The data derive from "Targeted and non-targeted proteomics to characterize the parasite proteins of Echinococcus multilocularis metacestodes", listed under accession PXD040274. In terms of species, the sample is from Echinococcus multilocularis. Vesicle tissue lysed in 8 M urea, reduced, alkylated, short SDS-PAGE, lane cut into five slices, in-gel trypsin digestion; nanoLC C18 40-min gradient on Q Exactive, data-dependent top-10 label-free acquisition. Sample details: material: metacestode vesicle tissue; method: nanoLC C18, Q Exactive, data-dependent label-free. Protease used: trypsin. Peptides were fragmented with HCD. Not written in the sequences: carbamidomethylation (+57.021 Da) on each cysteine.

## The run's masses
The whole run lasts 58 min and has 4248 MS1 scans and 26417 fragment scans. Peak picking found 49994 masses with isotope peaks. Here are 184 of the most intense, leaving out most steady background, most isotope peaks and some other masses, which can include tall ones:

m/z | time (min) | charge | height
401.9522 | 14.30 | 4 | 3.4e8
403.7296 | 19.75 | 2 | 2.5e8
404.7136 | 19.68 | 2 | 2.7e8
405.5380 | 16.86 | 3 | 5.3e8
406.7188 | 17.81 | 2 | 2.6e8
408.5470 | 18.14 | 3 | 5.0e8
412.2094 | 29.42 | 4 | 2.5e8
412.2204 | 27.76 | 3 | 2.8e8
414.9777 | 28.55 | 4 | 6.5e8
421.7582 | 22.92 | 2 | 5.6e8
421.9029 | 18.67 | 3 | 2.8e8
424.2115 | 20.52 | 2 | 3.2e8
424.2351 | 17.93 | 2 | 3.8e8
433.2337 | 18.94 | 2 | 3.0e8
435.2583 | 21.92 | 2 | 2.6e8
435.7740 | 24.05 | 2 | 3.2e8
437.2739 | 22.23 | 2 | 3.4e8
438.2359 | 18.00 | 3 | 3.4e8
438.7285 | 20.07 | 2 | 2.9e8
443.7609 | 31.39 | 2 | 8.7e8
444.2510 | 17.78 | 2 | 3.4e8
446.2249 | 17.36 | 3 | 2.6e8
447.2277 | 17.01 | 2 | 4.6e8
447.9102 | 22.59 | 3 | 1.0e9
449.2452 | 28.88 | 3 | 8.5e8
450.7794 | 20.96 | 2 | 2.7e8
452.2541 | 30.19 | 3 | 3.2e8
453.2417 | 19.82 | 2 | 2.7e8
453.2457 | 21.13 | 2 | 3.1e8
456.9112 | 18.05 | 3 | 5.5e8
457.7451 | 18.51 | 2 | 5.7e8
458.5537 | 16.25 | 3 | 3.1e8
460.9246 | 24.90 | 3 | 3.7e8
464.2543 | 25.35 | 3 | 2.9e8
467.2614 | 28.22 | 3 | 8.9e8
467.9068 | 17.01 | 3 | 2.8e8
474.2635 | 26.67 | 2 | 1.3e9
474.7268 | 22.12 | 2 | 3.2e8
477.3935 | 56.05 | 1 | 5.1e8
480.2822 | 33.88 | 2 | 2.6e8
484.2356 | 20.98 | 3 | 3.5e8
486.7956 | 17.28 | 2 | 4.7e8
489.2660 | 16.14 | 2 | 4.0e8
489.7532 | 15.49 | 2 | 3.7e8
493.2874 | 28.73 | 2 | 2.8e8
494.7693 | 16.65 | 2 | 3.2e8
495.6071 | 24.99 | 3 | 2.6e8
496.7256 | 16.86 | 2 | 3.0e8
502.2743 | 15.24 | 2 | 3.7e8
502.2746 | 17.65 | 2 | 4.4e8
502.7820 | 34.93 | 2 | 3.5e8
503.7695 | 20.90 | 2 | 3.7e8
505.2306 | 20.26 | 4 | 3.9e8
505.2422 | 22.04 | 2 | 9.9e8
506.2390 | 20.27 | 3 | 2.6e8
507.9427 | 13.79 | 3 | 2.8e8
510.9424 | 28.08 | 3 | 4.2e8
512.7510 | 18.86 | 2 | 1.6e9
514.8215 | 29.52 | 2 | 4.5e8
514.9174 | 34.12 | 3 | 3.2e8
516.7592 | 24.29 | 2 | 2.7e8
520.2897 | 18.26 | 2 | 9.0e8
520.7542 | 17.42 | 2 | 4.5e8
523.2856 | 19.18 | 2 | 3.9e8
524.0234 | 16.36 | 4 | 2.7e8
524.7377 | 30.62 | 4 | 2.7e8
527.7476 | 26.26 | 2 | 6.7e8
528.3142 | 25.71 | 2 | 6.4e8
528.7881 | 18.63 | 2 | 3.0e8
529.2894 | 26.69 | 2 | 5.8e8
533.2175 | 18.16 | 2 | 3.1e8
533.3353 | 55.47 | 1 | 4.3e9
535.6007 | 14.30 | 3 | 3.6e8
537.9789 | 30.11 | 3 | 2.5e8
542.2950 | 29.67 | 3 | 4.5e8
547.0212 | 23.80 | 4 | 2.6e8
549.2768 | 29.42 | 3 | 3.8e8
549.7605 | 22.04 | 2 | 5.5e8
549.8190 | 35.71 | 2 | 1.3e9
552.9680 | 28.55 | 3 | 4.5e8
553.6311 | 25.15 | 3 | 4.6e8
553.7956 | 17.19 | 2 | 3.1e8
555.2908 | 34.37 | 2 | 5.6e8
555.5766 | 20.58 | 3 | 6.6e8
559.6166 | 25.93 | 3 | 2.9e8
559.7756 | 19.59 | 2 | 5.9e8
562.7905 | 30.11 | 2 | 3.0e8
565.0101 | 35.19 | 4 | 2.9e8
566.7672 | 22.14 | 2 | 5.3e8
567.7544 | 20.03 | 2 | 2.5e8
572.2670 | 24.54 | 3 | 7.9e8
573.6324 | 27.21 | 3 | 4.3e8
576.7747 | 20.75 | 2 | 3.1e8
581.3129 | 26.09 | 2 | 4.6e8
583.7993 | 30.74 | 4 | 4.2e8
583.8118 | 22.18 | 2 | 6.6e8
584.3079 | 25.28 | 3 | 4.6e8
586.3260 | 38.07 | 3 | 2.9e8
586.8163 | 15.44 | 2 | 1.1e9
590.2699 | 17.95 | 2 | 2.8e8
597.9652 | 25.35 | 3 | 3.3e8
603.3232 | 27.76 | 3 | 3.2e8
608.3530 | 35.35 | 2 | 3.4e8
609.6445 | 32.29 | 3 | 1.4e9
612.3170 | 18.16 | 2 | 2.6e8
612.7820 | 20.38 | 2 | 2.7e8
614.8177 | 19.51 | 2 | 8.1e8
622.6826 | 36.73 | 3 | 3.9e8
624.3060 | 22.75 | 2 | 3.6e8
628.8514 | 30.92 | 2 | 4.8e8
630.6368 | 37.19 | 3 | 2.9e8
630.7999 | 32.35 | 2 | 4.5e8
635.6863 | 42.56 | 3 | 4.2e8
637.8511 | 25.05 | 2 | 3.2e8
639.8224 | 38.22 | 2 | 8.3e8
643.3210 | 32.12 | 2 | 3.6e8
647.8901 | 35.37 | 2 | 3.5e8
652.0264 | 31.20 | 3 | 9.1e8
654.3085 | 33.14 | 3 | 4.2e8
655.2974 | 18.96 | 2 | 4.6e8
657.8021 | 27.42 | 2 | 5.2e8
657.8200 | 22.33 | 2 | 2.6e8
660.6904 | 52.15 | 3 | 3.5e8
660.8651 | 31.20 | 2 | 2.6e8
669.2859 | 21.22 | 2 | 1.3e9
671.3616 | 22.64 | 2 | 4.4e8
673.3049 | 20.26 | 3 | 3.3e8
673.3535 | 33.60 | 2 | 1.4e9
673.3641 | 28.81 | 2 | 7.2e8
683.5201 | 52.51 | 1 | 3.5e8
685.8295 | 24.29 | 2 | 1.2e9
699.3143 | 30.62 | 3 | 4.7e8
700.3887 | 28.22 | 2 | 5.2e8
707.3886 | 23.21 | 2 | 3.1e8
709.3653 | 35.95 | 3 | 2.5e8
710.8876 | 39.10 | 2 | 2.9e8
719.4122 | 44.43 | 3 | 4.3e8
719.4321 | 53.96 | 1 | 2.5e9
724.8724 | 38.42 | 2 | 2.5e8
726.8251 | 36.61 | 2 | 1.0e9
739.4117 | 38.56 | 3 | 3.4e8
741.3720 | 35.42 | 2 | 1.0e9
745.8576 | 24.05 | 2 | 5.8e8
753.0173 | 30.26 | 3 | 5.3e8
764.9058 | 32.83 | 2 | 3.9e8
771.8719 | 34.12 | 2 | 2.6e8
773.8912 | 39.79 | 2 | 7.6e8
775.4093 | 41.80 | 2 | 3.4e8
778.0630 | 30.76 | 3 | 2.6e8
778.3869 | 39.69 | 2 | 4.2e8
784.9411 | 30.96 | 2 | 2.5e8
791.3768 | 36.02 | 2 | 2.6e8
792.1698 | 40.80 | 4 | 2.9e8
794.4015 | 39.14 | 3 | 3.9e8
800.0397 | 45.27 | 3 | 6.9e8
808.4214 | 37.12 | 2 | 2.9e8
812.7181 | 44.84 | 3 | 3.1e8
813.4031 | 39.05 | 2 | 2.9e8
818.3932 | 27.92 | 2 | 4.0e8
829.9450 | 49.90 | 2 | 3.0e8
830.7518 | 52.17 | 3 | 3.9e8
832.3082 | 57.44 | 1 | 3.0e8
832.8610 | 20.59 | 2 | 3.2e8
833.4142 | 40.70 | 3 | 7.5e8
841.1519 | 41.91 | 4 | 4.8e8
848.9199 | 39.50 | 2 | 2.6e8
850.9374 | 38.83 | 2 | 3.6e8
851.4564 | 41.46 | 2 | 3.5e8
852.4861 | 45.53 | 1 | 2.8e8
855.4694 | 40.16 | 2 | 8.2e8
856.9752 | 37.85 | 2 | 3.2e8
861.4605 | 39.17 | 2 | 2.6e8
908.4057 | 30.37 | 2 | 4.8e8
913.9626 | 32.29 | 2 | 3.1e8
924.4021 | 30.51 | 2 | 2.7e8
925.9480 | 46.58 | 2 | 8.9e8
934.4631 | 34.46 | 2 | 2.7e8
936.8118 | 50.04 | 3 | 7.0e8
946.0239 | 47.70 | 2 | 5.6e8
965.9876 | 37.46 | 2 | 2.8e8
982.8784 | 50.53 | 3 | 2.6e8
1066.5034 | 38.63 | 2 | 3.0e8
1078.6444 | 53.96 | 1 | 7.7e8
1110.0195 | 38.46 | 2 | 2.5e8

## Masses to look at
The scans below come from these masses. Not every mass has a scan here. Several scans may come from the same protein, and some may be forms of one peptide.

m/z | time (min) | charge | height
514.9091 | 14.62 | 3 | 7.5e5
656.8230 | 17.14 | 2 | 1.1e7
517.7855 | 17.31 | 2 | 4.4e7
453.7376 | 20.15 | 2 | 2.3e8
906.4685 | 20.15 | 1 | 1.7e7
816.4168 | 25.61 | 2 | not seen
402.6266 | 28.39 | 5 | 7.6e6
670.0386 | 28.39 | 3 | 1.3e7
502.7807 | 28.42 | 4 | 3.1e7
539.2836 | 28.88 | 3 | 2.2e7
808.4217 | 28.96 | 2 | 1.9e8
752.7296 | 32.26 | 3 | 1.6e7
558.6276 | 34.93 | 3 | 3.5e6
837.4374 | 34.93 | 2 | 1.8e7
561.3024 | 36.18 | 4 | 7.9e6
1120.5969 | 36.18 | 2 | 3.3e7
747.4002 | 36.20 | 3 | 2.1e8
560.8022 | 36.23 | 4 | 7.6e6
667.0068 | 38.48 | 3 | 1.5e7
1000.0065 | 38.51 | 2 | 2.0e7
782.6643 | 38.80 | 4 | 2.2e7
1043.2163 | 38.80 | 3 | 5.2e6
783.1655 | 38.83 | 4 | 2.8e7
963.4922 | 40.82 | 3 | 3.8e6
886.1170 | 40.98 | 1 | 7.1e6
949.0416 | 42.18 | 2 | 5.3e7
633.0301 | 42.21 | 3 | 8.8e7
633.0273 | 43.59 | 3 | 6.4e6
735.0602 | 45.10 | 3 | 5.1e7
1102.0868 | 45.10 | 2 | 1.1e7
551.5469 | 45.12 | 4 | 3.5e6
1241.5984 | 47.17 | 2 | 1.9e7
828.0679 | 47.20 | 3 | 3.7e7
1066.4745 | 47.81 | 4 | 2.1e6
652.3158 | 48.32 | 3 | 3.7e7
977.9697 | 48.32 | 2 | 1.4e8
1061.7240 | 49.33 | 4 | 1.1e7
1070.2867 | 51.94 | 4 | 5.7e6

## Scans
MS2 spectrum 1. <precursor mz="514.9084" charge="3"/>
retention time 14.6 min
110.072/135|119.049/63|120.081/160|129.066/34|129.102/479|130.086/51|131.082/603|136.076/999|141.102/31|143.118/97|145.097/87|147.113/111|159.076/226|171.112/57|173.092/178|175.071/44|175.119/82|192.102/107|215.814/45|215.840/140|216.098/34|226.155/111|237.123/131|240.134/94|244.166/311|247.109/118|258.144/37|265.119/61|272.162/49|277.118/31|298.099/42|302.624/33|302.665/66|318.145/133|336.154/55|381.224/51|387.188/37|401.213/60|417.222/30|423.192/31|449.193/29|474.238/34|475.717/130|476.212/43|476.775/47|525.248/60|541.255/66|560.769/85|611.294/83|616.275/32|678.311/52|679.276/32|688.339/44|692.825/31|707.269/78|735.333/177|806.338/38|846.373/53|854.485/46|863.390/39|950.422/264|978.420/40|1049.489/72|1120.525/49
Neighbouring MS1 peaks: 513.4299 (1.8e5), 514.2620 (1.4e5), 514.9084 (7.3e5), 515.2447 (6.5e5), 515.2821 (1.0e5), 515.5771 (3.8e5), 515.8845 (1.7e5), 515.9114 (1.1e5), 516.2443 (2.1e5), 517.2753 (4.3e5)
Candidate peptides:
* SAYTAVSQGHCHPK 99%
Fragment matches:
110.072: imm(H)
129.102: y1-H2O
130.086: y1-NH3
131.082: a2
136.076: imm(Y)
143.118: internal AV-CO
145.097: internal TA-CO
147.113: y1
159.076: b2
171.112: internal AV
173.092: internal TA
216.098: internal SQ
226.155: y2-H2O
237.123: internal YT-CO
240.134: internal AVS-H2O
244.166: y2
247.109: internal YT-H2O
258.144: internal AVS
265.119: internal YT
272.162: internal TAV
298.099: internal HC
318.145: internal AYT-H2O
336.154: internal AYT
381.224: y3
423.192: b4
475.717: y8++
476.212: b5-H2O
525.248: y9++
541.255: y4
560.769: y10++
611.294: y11++
678.311: y5
692.825: y12++
735.333: y6
846.373: y7-NH3
863.390: y7
950.422: y8
1049.489: y9
1120.525: y10

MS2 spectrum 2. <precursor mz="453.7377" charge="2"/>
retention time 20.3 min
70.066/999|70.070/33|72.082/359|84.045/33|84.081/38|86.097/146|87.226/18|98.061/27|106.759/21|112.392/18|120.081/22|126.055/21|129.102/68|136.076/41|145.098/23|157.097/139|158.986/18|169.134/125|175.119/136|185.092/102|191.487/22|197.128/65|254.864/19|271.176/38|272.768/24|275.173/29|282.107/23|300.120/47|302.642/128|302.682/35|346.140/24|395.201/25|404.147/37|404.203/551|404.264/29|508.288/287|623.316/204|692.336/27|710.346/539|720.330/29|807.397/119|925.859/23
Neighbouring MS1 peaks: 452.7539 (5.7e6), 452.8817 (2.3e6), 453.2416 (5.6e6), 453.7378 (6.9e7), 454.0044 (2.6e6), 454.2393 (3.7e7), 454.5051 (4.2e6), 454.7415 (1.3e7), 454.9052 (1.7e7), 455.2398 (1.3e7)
Candidate peptides:
* VPSDGYLR 99%
Fragment matches:
70.066: imm(P)
72.082: imm(V)
86.097: imm(L/I)
136.076: imm(Y)
157.097: internal PS-CO
169.134: a2
175.119: y1
185.092: internal PS
197.128: b2
271.176: y2-NH3
282.107: internal PSD-H2O
300.120: internal PSD
395.201: y7-H2O++
404.203: y7++
508.288: y4
623.316: y5
692.336: y6-H2O
710.346: y6
807.397: y7

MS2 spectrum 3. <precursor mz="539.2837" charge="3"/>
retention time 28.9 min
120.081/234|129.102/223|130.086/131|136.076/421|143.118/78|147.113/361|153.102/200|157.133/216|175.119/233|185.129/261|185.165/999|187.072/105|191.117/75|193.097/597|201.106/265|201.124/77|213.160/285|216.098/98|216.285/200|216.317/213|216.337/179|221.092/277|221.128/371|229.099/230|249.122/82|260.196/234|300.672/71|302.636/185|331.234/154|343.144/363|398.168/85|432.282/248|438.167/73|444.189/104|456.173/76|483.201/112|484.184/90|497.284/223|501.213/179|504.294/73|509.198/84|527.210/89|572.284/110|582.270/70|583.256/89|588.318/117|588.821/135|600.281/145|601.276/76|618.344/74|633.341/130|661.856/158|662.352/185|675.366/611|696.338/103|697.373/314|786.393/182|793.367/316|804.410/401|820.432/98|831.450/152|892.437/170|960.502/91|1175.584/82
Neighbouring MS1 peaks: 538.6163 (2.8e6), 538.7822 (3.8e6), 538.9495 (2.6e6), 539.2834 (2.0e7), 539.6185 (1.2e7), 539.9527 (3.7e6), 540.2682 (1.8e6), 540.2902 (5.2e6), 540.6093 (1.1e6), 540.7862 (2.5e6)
Candidate peptides:
* VLPMNTGVEGGETALK 99%
Fragment matches:
129.102: y1-H2O
130.086: y1-NH3
147.113: y1
185.165: a2
213.160: b2
260.196: y2
300.672: y6-H2O++
331.234: y3
343.144: internal PMN
432.282: y4
444.189: internal PMNT
501.213: internal PMNTG
600.281: internal PMNTGV
618.344: y6
675.366: y7
696.338: b7-NH3
786.393: y8-H2O
804.410: y8
960.502: y10
1175.584: y12

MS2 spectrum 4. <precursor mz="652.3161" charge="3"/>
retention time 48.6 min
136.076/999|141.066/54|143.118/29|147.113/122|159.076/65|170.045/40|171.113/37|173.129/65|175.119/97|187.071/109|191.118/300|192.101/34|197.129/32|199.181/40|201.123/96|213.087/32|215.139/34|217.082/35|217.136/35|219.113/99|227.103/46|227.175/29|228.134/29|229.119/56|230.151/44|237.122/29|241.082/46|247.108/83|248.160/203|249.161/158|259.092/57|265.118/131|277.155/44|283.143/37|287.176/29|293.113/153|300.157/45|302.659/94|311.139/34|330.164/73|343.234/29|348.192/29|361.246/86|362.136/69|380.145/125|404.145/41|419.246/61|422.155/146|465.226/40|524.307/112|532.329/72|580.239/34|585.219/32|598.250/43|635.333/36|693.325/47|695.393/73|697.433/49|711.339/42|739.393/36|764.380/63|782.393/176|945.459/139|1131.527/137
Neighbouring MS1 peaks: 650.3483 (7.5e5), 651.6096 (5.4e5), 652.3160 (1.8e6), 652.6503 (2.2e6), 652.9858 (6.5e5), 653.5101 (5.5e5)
Candidate peptides:
* AFYTDLLGEYEEYITK 99%
Fragment matches:
136.076: imm(Y)
143.118: internal LG-CO
147.113: y1
159.076: internal GE-CO
171.113: internal LG
187.071: internal GE
191.118: a2
197.129: internal IT-H2O
199.181: internal LL-CO
201.123: internal DL-CO
215.139: internal IT
217.082: internal TD
219.113: b2
227.175: internal LL
229.119: internal DL
230.151: y2-H2O
237.122: internal YT-CO
241.082: internal EE-H2O
247.108: internal YT-H2O
248.160: y2
249.161: internal YI-CO
259.092: internal EE
265.118: internal YT
277.155: internal YI
283.143: internal FY-CO
293.113: internal EY
300.157: internal LGE
311.139: internal FY
330.164: internal TDL
343.234: y3-H2O
361.246: y3
362.136: internal YTD-H2O
380.145: internal YTD
404.145: internal EYE-H2O
422.155: internal EYE
524.307: y4
580.239: b5-H2O
585.219: internal YEEY
598.250: b5
635.333: y5-H2O
693.325: b6-H2O
711.339: b6
764.380: y6-H2O
782.393: y6
945.459: y7
1131.527: y9

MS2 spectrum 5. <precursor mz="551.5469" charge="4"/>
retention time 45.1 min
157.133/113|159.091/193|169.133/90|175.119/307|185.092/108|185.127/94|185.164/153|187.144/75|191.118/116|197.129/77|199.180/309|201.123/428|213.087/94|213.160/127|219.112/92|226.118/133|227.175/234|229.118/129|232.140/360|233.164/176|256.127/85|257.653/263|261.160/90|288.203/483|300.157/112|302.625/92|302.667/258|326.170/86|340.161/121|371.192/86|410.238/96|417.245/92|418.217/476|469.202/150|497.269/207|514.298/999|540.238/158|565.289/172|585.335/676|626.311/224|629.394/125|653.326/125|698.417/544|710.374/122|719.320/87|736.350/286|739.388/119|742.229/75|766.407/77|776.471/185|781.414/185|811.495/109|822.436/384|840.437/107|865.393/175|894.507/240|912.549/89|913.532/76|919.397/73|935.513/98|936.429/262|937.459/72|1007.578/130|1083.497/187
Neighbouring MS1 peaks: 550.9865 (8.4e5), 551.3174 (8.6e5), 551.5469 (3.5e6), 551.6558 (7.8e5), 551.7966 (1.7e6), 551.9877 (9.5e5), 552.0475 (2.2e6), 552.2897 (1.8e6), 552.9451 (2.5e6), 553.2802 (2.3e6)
Candidate peptides:
* KIPQNEAIIIFAEGNFWGR 99%
Fragment matches:
159.091: imm(W)
175.119: y1
232.140: y2
340.161: internal PQN
418.217: y3
469.202: internal PQNE
540.238: internal PQNEA
565.289: y4
653.326: internal PQNEAI
710.374: b6
719.320: y6-NH3
736.350: y6
781.414: b7
865.393: y7
894.507: b8
919.397: y8-NH3
936.429: y8
1007.578: b9
1083.497: y9

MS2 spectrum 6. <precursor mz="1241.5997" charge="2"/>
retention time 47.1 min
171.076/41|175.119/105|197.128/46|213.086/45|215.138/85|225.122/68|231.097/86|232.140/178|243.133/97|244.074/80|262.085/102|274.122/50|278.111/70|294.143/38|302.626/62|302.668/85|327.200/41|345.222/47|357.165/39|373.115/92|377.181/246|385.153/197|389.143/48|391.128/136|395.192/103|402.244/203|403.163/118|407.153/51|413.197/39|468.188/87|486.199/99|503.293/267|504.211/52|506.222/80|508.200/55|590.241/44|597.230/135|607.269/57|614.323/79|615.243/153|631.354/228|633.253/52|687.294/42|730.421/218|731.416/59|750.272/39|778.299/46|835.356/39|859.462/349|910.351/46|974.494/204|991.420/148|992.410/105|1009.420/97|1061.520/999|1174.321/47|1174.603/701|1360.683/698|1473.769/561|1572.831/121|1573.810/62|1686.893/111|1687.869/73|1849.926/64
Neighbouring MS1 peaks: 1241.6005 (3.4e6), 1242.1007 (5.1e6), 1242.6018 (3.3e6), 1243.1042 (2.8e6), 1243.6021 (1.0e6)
Candidate peptides:
* ELCTEYNVLWISDEVQTGLGR 99%
Fragment matches:
175.119: y1
213.086: internal TE-H2O
215.138: a2
225.122: b2-H2O
231.097: internal TE
232.140: y2
243.133: b2
244.074: internal CT-H2O
262.085: internal CT
274.122: internal LC
278.111: internal YN
327.200: internal NVL
345.222: y3
373.115: internal CTE-H2O
377.181: internal YNV
385.153: b3-H2O
389.143: internal EYN-H2O
391.128: internal CTE
402.244: y4
403.163: b3
407.153: internal EYN
486.199: b4-H2O
503.293: y5
504.211: b4
506.222: internal EYNV
508.200: internal TEYN
614.323: y6-NH3
615.243: b5-H2O
631.354: y6
633.253: b5
730.421: y7
778.299: b6-H2O
859.462: y8
910.351: b7
974.494: y9
991.420: b8-H2O
992.410: b8-NH3
1009.420: b8
1061.520: y10
1174.603: y11
1360.683: y12
1473.769: y13
1572.831: y14
1686.893: y15
1849.926: y16

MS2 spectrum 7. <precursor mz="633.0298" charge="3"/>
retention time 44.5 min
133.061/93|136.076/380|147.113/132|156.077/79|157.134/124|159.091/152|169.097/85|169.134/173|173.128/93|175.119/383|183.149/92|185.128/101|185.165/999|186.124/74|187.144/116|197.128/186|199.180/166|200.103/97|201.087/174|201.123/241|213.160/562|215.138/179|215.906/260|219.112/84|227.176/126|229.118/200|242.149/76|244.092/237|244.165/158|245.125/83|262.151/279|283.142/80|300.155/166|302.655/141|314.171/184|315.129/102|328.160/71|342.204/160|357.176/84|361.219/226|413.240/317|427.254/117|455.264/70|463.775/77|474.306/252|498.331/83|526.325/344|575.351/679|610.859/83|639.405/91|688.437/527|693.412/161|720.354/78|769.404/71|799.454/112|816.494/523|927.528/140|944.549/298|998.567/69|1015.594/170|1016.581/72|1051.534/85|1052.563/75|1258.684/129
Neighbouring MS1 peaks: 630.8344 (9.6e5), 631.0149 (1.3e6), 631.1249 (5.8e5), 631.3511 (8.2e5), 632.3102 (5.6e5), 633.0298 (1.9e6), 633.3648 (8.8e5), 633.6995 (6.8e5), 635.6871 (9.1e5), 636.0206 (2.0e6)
Candidate peptides:
* IVEALIDQAQQLTLVSR 99%
Fragment matches:
157.134: internal AL-CO
175.119: y1
185.128: internal AL
185.165: a2
187.144: internal LT-CO
197.128: internal LT-H2O
199.180: internal LI-CO
200.103: internal QA
201.087: internal EA
201.123: internal VE-CO
213.160: b2
215.138: internal LT
227.176: internal LI
229.118: internal VE
242.149: internal QL
244.092: internal DQ
245.125: y2-NH3
262.151: y2
300.155: internal VEA
314.171: internal EAL
315.129: internal DQA
328.160: internal QAQ
342.204: b3
357.176: internal IDQ
361.219: y3
413.240: b4
427.254: internal EALI
463.775: y8-H2O++
474.306: y4
498.331: a5
526.325: b5
575.351: y5
639.405: b6
688.437: y6
816.494: y7
927.528: y8-NH3
944.549: y8
998.567: y9-NH3
1015.594: y9
1258.684: y11

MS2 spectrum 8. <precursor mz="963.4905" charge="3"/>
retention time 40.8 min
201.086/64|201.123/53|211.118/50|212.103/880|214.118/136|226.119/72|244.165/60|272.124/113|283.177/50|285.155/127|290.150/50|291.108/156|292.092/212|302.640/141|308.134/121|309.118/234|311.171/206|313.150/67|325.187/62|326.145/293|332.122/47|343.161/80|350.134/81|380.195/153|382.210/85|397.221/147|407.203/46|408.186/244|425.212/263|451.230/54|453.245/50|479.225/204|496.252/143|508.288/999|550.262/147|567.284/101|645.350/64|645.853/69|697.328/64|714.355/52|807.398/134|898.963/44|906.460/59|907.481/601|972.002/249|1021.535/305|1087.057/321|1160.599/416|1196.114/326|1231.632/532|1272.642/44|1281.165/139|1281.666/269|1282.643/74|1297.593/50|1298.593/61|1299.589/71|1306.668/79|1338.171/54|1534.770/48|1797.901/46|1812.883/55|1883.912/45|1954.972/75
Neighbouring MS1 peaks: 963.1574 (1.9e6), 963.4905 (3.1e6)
Candidate peptides:
* NPNVAAFMVEPIQGEAGVRVPSDGYLR isolated at M+2 99%
Fragment matches:
201.086: internal EA
212.103: b2
214.118: internal NV
285.155: internal NVA
290.150: internal AAF
308.134: b3-H2O
309.118: b3-NH3
311.171: internal PNV
326.145: b3
382.210: internal PNVA
397.221: a4
407.203: b4-H2O
408.186: b4-NH3
425.212: b4
453.245: internal PNVAA
479.225: b5-NH3
496.252: b5
508.288: y4
550.262: b6-NH3
567.284: b6
645.350: y12++
645.853: y12++ iso1
697.328: b7-NH3
714.355: b7
807.398: y7
898.963: y17-NH3++
906.460: y8
907.481: y17++
972.002: y18++
1021.535: y19++
1087.057: y20++
1160.599: y21++
1196.114: y22++
1231.632: y23++
1272.642: y24-NH3++
1281.165: y24++
1281.666: y24++ iso1
1338.171: y25++

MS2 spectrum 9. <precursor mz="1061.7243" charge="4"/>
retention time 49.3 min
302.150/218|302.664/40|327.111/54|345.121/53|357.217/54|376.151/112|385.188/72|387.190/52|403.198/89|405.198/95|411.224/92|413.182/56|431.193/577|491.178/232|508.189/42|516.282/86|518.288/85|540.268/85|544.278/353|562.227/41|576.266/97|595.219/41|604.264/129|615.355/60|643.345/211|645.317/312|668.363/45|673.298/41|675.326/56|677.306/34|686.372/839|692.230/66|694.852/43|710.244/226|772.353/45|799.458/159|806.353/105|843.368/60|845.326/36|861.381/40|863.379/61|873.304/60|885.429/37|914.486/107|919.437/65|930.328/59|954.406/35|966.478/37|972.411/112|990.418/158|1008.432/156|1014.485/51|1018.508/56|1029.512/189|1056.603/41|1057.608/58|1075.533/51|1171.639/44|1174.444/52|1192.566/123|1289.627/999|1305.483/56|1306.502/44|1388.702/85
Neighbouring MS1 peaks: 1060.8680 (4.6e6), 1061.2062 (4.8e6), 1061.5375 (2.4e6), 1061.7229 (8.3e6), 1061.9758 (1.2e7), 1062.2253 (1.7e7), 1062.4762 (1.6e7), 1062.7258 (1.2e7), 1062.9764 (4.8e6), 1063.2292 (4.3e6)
Candidate peptides:
* TLAACSSSTEPSCYSDYGPFMPGFEIVPYDDIPALEEK 90%
Fragment matches:
302.150: internal GPF
327.111: internal PSC-H2O
345.121: internal PSC
357.217: b4
376.151: internal PYD
387.190: y3-H2O
405.198: y3
411.224: internal PALE
431.193: internal PGFE
491.178: internal PYDD
508.189: internal PSCY
518.288: y4
540.268: internal PALEE
544.278: internal PGFEI
595.219: internal PSCYS
604.264: internal PYDDI
643.345: internal PGFEIV
645.317: y11++
668.363: y6-H2O
673.298: b7-H2O
686.372: y6
694.852: y12++
710.244: internal PSCYSD
799.458: y7
861.381: b9-H2O
914.486: y8
966.478: y17++
990.418: b10-H2O
1008.432: b10
1029.512: y9
1192.566: y10
1289.627: y11
1388.702: y12

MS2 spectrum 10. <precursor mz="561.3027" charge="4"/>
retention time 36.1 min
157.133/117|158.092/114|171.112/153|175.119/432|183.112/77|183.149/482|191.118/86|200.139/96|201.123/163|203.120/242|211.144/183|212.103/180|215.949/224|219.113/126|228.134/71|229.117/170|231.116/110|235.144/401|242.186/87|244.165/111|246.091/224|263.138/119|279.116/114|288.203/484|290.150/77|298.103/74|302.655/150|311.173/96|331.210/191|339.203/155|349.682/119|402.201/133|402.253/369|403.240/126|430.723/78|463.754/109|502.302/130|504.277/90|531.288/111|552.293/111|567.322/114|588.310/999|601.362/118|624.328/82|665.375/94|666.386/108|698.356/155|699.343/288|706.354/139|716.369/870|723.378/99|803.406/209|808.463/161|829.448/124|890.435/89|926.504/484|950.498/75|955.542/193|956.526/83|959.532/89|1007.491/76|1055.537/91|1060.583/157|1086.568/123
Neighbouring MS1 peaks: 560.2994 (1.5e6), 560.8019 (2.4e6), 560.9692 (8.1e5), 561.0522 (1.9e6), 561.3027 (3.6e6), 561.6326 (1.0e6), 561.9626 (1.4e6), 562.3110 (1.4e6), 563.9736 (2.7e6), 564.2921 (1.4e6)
Candidate peptides:
* LKNPNVAAFMVEPIQGEAGVR isolated at M+2 99%
Fragment matches:
158.092: y1-NH3
171.112: internal VA
175.119: y1
183.149: internal PI-CO
191.118: internal AF-CO
201.123: internal VE-CO
203.120: internal MV-CO
211.144: internal PI
212.103: internal NP
219.113: internal AF
228.134: internal AGV
229.117: internal VE
231.116: internal MV
242.186: b2
279.116: internal FM
290.150: internal AAF
311.173: internal PNV
331.210: y3
339.203: b3-NH3
349.682: y7-H2O++
402.253: y4
463.754: y9++
531.288: y5
567.322: b5
588.310: y6
666.386: b6
698.356: y7-H2O
699.343: y7-NH3
716.369: y7
808.463: b8
829.448: y8
926.504: y9
955.542: b9
1055.537: y10
1086.568: b10

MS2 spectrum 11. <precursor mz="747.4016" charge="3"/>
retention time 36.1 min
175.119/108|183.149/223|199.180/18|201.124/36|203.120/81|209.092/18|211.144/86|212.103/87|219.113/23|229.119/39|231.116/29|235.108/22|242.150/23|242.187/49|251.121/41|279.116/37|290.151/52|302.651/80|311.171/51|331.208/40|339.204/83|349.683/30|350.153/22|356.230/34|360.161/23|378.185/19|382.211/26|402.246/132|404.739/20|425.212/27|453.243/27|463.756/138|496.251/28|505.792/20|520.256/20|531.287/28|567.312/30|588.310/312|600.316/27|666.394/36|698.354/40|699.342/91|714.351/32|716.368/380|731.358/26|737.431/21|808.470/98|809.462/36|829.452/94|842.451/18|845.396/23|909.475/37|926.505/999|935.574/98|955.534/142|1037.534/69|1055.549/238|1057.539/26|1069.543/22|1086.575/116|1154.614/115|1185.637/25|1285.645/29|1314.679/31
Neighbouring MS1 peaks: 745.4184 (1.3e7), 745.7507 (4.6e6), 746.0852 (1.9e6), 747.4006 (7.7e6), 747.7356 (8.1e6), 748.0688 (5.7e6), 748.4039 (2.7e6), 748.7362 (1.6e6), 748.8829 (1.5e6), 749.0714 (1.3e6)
Candidate peptides:
* LKNPNVAAFMVEPIQGEAGVR 99%
Fragment matches:
175.119: y1
183.149: internal PI-CO
201.124: internal VE-CO
203.120: internal MV-CO
211.144: internal PI
212.103: internal NP
219.113: internal AF
229.119: internal VE
231.116: internal MV
242.150: internal IQ
242.187: b2
251.121: internal FM-CO
279.116: internal FM
290.151: internal AAF
311.171: internal PNV
331.208: y3
339.204: b3-NH3
349.683: y7-H2O++
350.153: internal AFM
356.230: b3
360.161: internal MVE
378.185: internal FMV
382.211: internal PNVA
402.246: y4
404.739: b8++
425.212: internal NPNV
453.243: internal PNVAA
463.756: y9++
531.287: y5
588.310: y6
600.316: internal PNVAAF
666.394: b6
698.354: y7-H2O
699.342: y7-NH3
716.368: y7
737.431: b7
808.470: b8
829.452: y8
909.475: y9-NH3
926.505: y9
955.534: b9
1037.534: y10-H2O
1055.549: y10
1069.543: b10-NH3
1086.575: b10
1154.614: y11
1185.637: b11
1285.645: y12
1314.679: b12

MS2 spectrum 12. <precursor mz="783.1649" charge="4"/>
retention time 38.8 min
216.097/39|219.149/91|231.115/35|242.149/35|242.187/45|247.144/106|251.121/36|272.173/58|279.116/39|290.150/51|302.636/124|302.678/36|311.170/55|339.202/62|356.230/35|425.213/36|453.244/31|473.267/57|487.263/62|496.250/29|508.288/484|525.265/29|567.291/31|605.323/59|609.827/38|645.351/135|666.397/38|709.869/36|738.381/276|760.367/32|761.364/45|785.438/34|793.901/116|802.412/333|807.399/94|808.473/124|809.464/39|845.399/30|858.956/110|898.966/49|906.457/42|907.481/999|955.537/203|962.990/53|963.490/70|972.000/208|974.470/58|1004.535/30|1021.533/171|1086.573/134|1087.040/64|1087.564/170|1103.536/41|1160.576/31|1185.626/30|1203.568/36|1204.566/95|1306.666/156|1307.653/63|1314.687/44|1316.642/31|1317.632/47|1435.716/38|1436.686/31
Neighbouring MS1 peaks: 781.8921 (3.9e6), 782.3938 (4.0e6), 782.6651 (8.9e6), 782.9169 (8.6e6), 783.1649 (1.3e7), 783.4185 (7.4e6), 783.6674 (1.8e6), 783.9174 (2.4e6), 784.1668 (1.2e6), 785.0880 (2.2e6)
Candidate peptides:
* LKNPNVAAFMVEPIQGEAGVRVPSDGYLR isolated at M+2 99%
Fragment matches:
231.115: internal MV
242.149: internal IQ
242.187: b2
251.121: internal FM-CO
279.116: internal FM
290.150: internal AAF
311.170: internal PNV
339.202: b3-NH3
356.230: b3
425.213: internal NPNV
453.244: internal PNVAA
508.288: y4
525.265: internal PIQGE
605.323: y17+++
609.827: y11++
645.351: y12++
666.397: b6
709.869: y13++
738.381: y14++
793.901: y15-NH3++
802.412: y15++
807.399: y7
808.473: b8
858.956: y16++
898.966: y17-NH3++
906.457: y8
907.481: y17++
955.537: b9
962.990: y18-H2O++
963.490: y18-NH3++
972.000: y18++
1021.533: y19++
1086.573: b10
1087.040: y20++
1160.576: y21++
1185.626: b11
1314.687: b12

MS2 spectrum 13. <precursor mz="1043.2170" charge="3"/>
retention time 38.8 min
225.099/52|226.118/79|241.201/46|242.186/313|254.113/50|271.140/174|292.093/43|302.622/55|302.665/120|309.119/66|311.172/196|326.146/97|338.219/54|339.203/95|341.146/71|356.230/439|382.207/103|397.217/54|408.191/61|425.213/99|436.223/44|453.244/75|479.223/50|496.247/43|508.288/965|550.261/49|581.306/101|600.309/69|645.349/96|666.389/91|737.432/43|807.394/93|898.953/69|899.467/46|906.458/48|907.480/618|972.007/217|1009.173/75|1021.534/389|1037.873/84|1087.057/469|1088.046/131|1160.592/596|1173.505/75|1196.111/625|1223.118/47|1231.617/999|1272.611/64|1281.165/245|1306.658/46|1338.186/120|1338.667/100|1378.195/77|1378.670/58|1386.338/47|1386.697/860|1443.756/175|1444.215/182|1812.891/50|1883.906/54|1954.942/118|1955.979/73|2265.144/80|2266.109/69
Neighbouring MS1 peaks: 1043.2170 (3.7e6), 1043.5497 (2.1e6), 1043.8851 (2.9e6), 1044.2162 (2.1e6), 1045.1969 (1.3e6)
Compared with scan 11, the neutral mass is about 887.45 Da heavier. The peaks in common include scan 11's b2, b3, b6 and b7. Moved by the same mass, divided by the ion's charge: scan 11's y9++ to 907.480 (y17++ here).
Candidate peptides:
* LKNPNVAAFMVEPIQGEAGVRVPSDGYLR 99%
Fragment matches:
242.186: b2
311.172: internal PNV
326.146: internal NPN
338.219: b3-H2O
339.203: b3-NH3
356.230: b3
382.207: internal PNVA
425.213: internal NPNV
453.244: internal PNVAA
508.288: y4
645.349: y12++
666.389: b6
737.432: b7
807.394: y7
906.458: y8
907.480: y17++
972.007: y18++
1021.534: y19++
1087.057: y20++
1160.592: y21++
1196.111: y22++
1223.118: y23-NH3++
1231.617: y23++
1281.165: y24++
1338.186: y25++
1378.195: y26-NH3++
1386.697: y26++

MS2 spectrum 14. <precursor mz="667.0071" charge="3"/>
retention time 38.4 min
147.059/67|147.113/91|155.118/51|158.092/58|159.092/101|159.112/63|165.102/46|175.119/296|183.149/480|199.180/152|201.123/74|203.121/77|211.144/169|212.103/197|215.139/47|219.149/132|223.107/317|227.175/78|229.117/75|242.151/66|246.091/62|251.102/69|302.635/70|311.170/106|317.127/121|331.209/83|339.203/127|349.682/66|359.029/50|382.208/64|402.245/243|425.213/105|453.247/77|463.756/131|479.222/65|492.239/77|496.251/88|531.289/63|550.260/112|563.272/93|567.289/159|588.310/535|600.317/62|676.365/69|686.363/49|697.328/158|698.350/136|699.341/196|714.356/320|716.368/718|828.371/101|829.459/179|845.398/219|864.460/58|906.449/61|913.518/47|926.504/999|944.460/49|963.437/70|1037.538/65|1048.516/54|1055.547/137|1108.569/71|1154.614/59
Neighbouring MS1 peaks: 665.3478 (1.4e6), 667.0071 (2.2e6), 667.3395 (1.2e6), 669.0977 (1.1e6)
Against scan 11, this peptide measures about 241.18 Da lighter. Recurring here: that scan's y5, y6, y7, y8, y9, y9++, y10 and y11. Shifted by that mass: scan 11's b6 to 425.213 (b4 here), b7 to 496.251 (b5 here), b8 to 567.289 (b6 here), b9 to 714.356 (b7 here), b10 to 845.398 (b8 here).
Candidate peptides:
* NPNVAAFMVEPIQGEAGVR 98%
Fragment matches:
158.092: y1-NH3
175.119: y1
183.149: internal PI-CO
201.123: internal VE-CO
211.144: internal PI
212.103: b2
229.117: internal VE
242.151: internal IQ
311.170: internal PNV
331.209: y3
339.203: internal PIQ
349.682: y7-H2O++
382.208: internal PNVA
402.245: y4
425.213: b4
453.247: internal PNVAA
463.756: y9++
479.222: b5-NH3
496.251: b5
531.289: y5
550.260: b6-NH3
567.289: b6
588.310: y6
600.317: internal PNVAAF
686.363: a7
697.328: b7-NH3
699.341: y7-NH3
714.356: b7
716.368: y7
828.371: b8-NH3
829.459: y8
845.398: b8
926.504: y9
944.460: b9
1037.538: y10-H2O
1055.547: y10
1154.614: y11

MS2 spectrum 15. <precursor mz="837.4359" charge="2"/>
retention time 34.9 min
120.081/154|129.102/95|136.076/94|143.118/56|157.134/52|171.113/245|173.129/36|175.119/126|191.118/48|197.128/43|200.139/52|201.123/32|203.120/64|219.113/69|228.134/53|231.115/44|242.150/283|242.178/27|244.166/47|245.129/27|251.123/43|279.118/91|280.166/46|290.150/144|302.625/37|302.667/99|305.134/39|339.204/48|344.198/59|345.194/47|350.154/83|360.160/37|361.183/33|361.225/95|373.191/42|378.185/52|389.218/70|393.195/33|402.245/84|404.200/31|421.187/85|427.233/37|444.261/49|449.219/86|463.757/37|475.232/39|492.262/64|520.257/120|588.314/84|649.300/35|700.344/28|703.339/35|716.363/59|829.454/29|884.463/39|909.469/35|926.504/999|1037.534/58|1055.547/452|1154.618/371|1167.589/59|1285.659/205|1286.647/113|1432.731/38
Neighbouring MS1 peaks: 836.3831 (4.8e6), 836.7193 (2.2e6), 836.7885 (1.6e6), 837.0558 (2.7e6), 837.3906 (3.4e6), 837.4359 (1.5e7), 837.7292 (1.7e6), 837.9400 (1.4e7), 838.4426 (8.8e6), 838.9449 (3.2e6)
Against scan 14, this peptide measures about 325.14 Da lighter. Recurring here: that scan's y4, y6, y7, y8, y9, y9++, y10 and y11. Shifted by that mass: scan 14's b5 to 171.113 (b2 here), b6 to 242.150 (b3 here), b7 to 389.218 (b4 here), b8 to 520.257 (b5 here).
Candidate peptides:
* VAAFMVEPIQGEAGVR 99%
Fragment matches:
120.081: imm(F)
143.118: a2
171.113: b2
175.119: y1
191.118: internal AF-CO
203.120: internal MV-CO
219.113: internal AF
228.134: internal AGV
231.115: internal MV
242.150: b3
251.123: internal FM-CO
279.118: internal FM
290.150: internal AAF
339.204: internal PIQ
350.154: internal AFM
360.160: internal MVE
361.225: a4
378.185: internal FMV
389.218: b4
402.245: y4
449.219: internal AFMV
463.757: y9++
492.262: a5
520.257: b5
588.314: y6
716.363: y7
829.454: y8
926.504: y9
1037.534: y10-H2O
1055.547: y10
1154.618: y11
1285.659: y12
1432.731: y13

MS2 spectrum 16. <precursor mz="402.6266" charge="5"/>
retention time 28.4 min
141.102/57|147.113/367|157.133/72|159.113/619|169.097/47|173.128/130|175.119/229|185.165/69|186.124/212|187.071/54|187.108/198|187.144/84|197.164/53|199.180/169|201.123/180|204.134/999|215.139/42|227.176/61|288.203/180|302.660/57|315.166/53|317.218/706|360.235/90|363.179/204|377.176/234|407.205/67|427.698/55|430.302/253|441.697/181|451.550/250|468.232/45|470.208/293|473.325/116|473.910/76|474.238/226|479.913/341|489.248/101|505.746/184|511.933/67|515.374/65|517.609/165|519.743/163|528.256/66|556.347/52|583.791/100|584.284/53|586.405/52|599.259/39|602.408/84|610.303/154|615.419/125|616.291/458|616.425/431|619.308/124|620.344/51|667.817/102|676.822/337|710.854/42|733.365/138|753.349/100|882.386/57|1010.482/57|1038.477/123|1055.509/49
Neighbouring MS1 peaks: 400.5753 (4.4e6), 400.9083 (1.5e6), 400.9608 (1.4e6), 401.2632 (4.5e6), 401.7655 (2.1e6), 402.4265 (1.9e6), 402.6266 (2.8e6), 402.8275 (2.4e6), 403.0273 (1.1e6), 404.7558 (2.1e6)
Candidate peptides:
* RLCADHEGVKADILILGK isolated at M+1 99%
Fragment matches:
147.113: y1
159.113: y3++
186.124: y2-H2O
187.071: internal AD
187.108: y2-NH3
199.180: internal IL-CO
204.134: y2
227.176: internal IL
315.166: internal KAD
317.218: y3
377.176: b6++
430.302: y4
441.697: b7++
451.550: b12+++
470.208: b8++
489.248: b13+++
519.743: b9++
583.791: b10++
599.259: b5-NH3
610.303: b11-H2O++
616.291: b5
619.308: b11++
667.817: b12-H2O++
676.822: b12++
733.365: b13++
753.349: b6
882.386: b7
1010.482: a9
1038.477: b9

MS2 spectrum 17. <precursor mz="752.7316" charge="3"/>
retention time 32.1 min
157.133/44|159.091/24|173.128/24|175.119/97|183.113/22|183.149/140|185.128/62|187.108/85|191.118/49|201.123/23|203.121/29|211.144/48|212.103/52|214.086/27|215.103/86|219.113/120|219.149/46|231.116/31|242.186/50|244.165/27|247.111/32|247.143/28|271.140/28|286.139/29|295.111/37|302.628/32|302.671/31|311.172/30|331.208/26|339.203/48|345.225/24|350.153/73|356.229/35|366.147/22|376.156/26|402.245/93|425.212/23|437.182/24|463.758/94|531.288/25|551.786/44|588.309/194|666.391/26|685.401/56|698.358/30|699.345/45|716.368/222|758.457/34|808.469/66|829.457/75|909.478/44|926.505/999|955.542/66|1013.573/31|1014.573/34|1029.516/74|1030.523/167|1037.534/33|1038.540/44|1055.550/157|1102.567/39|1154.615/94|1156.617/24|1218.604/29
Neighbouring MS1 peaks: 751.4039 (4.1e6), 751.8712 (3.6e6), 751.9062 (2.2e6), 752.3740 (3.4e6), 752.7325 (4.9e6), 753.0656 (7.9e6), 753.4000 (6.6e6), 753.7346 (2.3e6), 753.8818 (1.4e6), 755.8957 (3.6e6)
Relative to scan 11, the neutral mass is about 15.99 Da heavier. The peaks in common include scan 11's y5, y6, y7, y8, y9, y9++, y10 and y11. Shifted by that mass: scan 11's b10 to 1102.567.
Candidate peptides:
* LKNPNVAAFM[Oxidation]VEPIQGEAGVR 99%
Fragment matches:
175.119: y1
183.149: internal PI-CO
191.118: internal AF-CO
211.144: internal PI
212.103: internal NP
219.113: internal AF
242.186: b2
247.111: internal M[Oxidation]V
295.111: internal FM[Oxidation]
311.172: internal PNV
331.208: y3
339.203: b3-NH3
356.229: b3
366.147: internal AFM[Oxidation]
376.156: internal M[Oxidation]VE
402.245: y4
425.212: internal NPNV
437.182: internal AAFM[Oxidation]
463.758: y9++
531.288: y5
551.786: b10++
588.309: y6
666.391: b6
698.358: y7-H2O
699.345: y7-NH3
716.368: y7
808.469: b8
829.457: y8
909.478: y9-NH3
926.505: y9
955.542: b9
1037.534: y10-H2O
1055.550: y10
1102.567: b10
1154.615: y11

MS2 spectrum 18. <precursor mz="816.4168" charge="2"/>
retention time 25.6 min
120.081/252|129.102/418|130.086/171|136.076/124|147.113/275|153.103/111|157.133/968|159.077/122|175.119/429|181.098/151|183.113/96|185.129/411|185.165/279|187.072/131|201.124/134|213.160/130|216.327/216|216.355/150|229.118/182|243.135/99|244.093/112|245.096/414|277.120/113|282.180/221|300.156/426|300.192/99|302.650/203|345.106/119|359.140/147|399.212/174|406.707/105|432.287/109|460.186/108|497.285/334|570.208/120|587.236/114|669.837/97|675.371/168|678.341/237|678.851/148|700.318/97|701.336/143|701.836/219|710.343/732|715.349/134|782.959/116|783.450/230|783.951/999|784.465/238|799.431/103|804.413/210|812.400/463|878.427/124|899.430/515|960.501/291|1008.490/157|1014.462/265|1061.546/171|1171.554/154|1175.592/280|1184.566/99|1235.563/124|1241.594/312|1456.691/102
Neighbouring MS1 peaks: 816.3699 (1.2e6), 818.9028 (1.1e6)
Against scan 3, the neutral mass is about 15.99 Da heavier. Recurring here: that scan's b2, y1, y4, y7, y8, y10 and y12.
Candidate peptides:
* VLPM[Oxidation]NTGVEGGETALK 99%
Fragment matches:
129.102: y1-H2O
130.086: y1-NH3
147.113: y1
185.165: a2
213.160: b2
244.093: internal EGG
359.140: internal PM[Oxidation]N
432.287: y4
460.186: internal PM[Oxidation]NT
675.371: y7
678.341: y14-CH4SO++
701.336: y14-H2O++
701.836: y14-NH3++
710.343: y14++
804.413: y8
960.501: y10
1061.546: y11
1175.592: y12

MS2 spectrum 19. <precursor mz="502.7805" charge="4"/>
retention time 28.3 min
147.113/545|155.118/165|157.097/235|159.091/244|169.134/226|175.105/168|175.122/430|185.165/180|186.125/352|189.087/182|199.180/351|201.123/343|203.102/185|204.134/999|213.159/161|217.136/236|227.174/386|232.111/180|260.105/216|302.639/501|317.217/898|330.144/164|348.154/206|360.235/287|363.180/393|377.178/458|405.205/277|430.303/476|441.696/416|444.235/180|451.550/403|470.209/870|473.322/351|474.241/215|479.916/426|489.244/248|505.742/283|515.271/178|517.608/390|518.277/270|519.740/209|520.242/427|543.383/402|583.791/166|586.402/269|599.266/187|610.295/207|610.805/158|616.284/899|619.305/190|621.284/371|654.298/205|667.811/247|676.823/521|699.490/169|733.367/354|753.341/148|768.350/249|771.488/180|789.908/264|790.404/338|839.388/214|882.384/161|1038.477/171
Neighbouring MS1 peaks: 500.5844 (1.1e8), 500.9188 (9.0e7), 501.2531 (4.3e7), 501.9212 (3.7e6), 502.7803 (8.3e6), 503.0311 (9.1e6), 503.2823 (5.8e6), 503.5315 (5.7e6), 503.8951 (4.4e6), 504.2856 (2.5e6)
Candidate peptides:
* RLCADHEGVKADILILGK 99%
Fragment matches:
147.113: y1
157.097: internal GV
186.125: y2-H2O
199.180: internal IL-CO
204.134: y2
227.174: internal IL
317.217: y3
377.178: b6++
430.303: y4
441.696: b7++
451.550: b12+++
470.209: b8++
489.244: b13+++
519.740: b9++
543.383: y5
583.791: b10++
599.266: b5-NH3
610.295: b11-H2O++
616.284: b5
619.305: b11++
667.811: b12-H2O++
676.823: b12++
733.367: b13++
753.341: b6
771.488: y7
789.908: b14++
790.404: b14++ iso1
882.384: b7
1038.477: b9

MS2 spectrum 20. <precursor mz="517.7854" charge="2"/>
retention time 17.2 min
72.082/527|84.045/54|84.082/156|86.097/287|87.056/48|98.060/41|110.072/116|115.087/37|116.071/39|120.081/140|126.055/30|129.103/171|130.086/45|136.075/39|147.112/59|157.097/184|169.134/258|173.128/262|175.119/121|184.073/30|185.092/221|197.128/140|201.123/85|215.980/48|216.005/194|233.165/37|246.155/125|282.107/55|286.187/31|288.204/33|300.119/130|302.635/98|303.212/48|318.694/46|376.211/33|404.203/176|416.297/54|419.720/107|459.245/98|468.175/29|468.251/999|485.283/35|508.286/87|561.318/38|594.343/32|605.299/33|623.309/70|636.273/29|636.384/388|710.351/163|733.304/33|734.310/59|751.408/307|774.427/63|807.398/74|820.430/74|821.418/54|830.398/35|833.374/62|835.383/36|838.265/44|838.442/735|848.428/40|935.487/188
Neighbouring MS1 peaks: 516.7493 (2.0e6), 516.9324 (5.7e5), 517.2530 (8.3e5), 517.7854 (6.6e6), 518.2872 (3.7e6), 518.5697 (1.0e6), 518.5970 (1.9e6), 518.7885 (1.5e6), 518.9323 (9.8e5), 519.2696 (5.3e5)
Relative to scan 2, the neutral mass is about 128.10 Da heavier. The peaks in common include that scan's b2. Shifted by that mass: scan 2's y1 to 303.212 (y2 here), y4 to 636.384 (y5 here), y5 to 751.408 (y6 here), y6 to 838.442 (y7 here), y7 to 935.487 (y8 here).
Candidate peptides:
* VPSDGYLRK 99%
Fragment matches:
72.082: imm(V)
84.082: imm(K-NH3)
86.097: imm(L/I)
129.103: y1-H2O
130.086: y1-NH3
136.075: imm(Y)
147.112: y1
157.097: internal PS-CO
169.134: a2
185.092: internal PS
197.128: b2
282.107: internal PSD-H2O
286.187: y2-NH3
300.119: internal PSD
303.212: y2
318.694: y5++
376.211: y6++
416.297: y3
419.720: y7++
459.245: y8-H2O++
468.251: y8++
636.384: y5
751.408: y6
820.430: y7-H2O
821.418: y7-NH3
838.442: y7
935.487: y8

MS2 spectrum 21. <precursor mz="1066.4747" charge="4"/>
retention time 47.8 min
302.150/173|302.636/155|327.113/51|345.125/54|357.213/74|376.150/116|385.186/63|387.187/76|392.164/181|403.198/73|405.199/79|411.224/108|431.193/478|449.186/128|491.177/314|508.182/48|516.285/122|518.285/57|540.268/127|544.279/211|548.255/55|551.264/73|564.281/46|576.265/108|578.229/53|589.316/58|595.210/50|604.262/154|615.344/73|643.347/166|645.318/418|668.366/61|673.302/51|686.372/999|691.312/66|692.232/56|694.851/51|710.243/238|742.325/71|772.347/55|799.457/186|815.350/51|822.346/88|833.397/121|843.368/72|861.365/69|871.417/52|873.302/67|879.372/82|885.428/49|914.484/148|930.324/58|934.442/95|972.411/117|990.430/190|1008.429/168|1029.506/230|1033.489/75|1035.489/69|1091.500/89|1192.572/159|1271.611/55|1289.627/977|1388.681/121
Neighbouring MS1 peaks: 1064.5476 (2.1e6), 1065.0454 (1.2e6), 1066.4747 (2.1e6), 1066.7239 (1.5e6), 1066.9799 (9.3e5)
Candidate peptides:
* TLAACSSSTEPSCYSDYGPFM[Oxidation]PGFEIVPYDDIPALEEK isolated at M+3 90%
Fragment matches:
302.150: internal GPF
327.113: internal PSC-H2O
345.125: internal PSC
357.213: b4
376.150: internal PYD
387.187: y3-H2O
392.164: internal PFM[Oxidation]
405.199: y3
411.224: internal PALE
431.193: internal PGFE
449.186: internal GPFM[Oxidation]
491.177: internal PYDD
508.182: internal PSCY
518.285: y4
540.268: internal PALEE
544.279: internal PGFEI
589.316: y5
604.262: internal PYDDI
643.347: internal PGFEIV
645.318: y11++
668.366: y6-H2O
673.302: b7-H2O
686.372: y6
691.312: b7
694.851: y12++
710.243: internal PSCYSD
799.457: y7
914.484: y8
990.430: b10-H2O
1008.429: b10
1029.506: y9
1192.572: y10
1271.611: y11-H2O
1289.627: y11

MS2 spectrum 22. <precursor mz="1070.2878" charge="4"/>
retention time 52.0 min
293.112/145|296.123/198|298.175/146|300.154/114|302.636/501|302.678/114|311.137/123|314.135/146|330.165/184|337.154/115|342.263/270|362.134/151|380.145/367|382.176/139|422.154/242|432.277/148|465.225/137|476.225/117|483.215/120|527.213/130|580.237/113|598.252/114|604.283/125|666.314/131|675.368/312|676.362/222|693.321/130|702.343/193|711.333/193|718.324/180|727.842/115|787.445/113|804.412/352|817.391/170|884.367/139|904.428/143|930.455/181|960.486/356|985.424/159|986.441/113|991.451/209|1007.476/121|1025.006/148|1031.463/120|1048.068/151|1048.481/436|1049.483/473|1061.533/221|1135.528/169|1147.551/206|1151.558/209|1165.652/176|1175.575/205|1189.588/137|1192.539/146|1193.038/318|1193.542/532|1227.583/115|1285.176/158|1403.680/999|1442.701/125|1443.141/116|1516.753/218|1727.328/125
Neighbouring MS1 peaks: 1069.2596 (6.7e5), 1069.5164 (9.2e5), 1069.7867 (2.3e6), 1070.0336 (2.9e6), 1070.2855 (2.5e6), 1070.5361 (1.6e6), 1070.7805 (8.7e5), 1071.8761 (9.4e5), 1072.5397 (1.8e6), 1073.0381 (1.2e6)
Candidate peptides:
* AFYTDLLGEYEEYITKLFGYDKVLPMNTGVEGGETALK isolated at M+3 90%
Fragment matches:
300.154: internal LGE
330.165: internal TDL
362.134: internal YTD-H2O
380.145: internal YTD
382.176: b3
422.154: internal EYE
432.277: y4
483.215: b4
527.213: internal FYTD
580.237: b5-H2O
598.252: b5
675.368: y7
693.321: b6-H2O
702.343: y14++
711.333: b6
804.412: y8
960.486: y10
1061.533: y11
1175.575: y12
1403.680: y14
1516.753: y15
1727.328: b30-H2O++

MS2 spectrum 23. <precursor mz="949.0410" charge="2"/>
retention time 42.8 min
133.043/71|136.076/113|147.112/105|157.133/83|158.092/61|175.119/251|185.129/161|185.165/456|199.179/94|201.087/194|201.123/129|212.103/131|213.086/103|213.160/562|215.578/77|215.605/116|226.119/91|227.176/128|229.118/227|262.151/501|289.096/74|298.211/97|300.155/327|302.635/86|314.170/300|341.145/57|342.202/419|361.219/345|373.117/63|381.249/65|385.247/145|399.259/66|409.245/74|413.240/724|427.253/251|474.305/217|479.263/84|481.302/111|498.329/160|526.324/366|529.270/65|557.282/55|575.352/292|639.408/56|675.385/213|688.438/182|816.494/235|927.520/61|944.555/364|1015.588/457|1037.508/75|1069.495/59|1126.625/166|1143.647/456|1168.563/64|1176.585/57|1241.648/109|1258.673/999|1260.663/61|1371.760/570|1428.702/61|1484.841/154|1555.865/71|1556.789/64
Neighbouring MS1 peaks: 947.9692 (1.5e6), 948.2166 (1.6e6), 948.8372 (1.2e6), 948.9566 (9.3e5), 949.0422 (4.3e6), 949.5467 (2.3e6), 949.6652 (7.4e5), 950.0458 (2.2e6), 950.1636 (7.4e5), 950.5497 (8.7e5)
The same neutral mass as scan 7, in a different charge state, but 2 min earlier. Shared peaks include scan 7's y3, y4, y5, y6, y7, y8, y9 and y11.
Candidate peptides:
* IVEALIDQAQQLTLVSR 99%
Fragment matches:
157.133: internal AL-CO
158.092: y1-NH3
175.119: y1
185.129: internal AL
185.165: a2
199.179: internal LI-CO
201.087: internal EA
201.123: internal VE-CO
213.160: b2
227.176: internal LI
229.118: internal VE
262.151: y2
298.211: internal ALI
300.155: internal VEA
314.170: internal EAL
342.202: b3
361.219: y3
385.247: a4
413.240: b4
427.253: internal EALI
474.305: y4
498.329: a5
526.324: b5
575.352: y5
639.408: b6
688.438: y6
816.494: y7
927.520: y8-NH3
944.555: y8
1015.588: y9
1126.625: y10-NH3
1143.647: y10
1241.648: y11-NH3
1258.673: y11
1371.760: y12
1484.841: y13

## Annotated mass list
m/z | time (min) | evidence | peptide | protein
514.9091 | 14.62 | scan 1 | SAYTAVSQGHCHPK | Ornithine aminotransferase (U6I0U1)
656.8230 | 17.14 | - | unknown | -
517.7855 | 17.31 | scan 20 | VPSDGYLRK | Ornithine aminotransferase (U6I0U1)
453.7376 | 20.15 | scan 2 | VPSDGYLR | Ornithine aminotransferase (U6I0U1)
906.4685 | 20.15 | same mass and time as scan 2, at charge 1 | VPSDGYLR | Ornithine aminotransferase (U6I0U1)
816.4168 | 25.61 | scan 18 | VLPM[Oxidation]NTGVEGGETALK | Ornithine aminotransferase (U6I0U1)
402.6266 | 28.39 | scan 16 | RLCADHEGVKADILILGK isolated at M+1 | Ornithine aminotransferase (U6I0U1)
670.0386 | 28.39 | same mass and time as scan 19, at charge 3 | RLCADHEGVKADILILGK | Ornithine aminotransferase (U6I0U1)
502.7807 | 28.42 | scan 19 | RLCADHEGVKADILILGK | Ornithine aminotransferase (U6I0U1)
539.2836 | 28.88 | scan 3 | VLPMNTGVEGGETALK | Ornithine aminotransferase (U6I0U1)
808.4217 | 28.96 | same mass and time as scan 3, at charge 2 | VLPMNTGVEGGETALK | Ornithine aminotransferase (U6I0U1)
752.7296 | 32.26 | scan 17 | LKNPNVAAFM[Oxidation]VEPIQGEAGVR | Ornithine aminotransferase (U6I0U1)
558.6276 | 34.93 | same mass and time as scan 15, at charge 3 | VAAFMVEPIQGEAGVR | Ornithine aminotransferase (U6I0U1)
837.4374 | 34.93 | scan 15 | VAAFMVEPIQGEAGVR | Ornithine aminotransferase (U6I0U1)
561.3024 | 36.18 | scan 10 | LKNPNVAAFMVEPIQGEAGVR isolated at M+2 | Ornithine aminotransferase (U6I0U1)
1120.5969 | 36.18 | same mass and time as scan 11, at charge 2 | LKNPNVAAFMVEPIQGEAGVR | Ornithine aminotransferase (U6I0U1)
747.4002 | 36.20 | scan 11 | LKNPNVAAFMVEPIQGEAGVR | Ornithine aminotransferase (U6I0U1)
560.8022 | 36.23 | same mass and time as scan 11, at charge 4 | LKNPNVAAFMVEPIQGEAGVR | Ornithine aminotransferase (U6I0U1)
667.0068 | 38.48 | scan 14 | NPNVAAFMVEPIQGEAGVR | Ornithine aminotransferase (U6I0U1)
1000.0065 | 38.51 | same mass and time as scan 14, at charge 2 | NPNVAAFMVEPIQGEAGVR | Ornithine aminotransferase (U6I0U1)
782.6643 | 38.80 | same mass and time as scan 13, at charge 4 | LKNPNVAAFMVEPIQGEAGVRVPSDGYLR | Ornithine aminotransferase (U6I0U1)
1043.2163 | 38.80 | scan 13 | LKNPNVAAFMVEPIQGEAGVRVPSDGYLR | Ornithine aminotransferase (U6I0U1)
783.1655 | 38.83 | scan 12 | LKNPNVAAFMVEPIQGEAGVRVPSDGYLR isolated at M+2 | Ornithine aminotransferase (U6I0U1)
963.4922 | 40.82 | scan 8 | NPNVAAFMVEPIQGEAGVRVPSDGYLR isolated at M+2 | Ornithine aminotransferase (U6I0U1)
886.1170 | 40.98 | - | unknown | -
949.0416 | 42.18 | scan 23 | IVEALIDQAQQLTLVSR | Ornithine aminotransferase (U6I0U1)
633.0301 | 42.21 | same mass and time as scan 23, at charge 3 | IVEALIDQAQQLTLVSR | Ornithine aminotransferase (U6I0U1)
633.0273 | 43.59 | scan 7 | IVEALIDQAQQLTLVSR | Ornithine aminotransferase (U6I0U1)
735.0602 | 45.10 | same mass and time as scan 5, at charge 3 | KIPQNEAIIIFAEGNFWGR | Ornithine aminotransferase (U6I0U1)
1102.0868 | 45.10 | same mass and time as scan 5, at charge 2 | KIPQNEAIIIFAEGNFWGR | Ornithine aminotransferase (U6I0U1)
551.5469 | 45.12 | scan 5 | KIPQNEAIIIFAEGNFWGR | Ornithine aminotransferase (U6I0U1)
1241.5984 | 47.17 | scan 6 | ELCTEYNVLWISDEVQTGLGR | Ornithine aminotransferase (U6I0U1)
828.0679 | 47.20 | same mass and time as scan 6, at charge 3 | ELCTEYNVLWISDEVQTGLGR | Ornithine aminotransferase (U6I0U1)
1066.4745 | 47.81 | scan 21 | TLAACSSSTEPSCYSDYGPFM[Oxidation]PGFEIVPYDDIPALEEK isolated at M+3 | Ornithine aminotransferase (U6I0U1)
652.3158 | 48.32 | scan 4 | AFYTDLLGEYEEYITK | Ornithine aminotransferase (U6I0U1)
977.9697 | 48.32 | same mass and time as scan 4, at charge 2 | AFYTDLLGEYEEYITK | Ornithine aminotransferase (U6I0U1)
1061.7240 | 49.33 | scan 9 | TLAACSSSTEPSCYSDYGPFMPGFEIVPYDDIPALEEK | Ornithine aminotransferase (U6I0U1)
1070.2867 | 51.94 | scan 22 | AFYTDLLGEYEEYITKLFGYDKVLPMNTGVEGGETALK isolated at M+3 | Ornithine aminotransferase (U6I0U1)

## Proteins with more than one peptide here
- Scans 1, 2, 3, 4, 5, 6, 7, 8, 9, 10, 11, 12, 13, 14, 15, 16, 17, 18, 19, 20, 21, 22 and 23: 16 peptides of Ornithine aminotransferase (EmuJ_001032200, U6I0U1). These scans cover residues 55-123, 134-220, 223-243 and 247-264 of its 412 residues.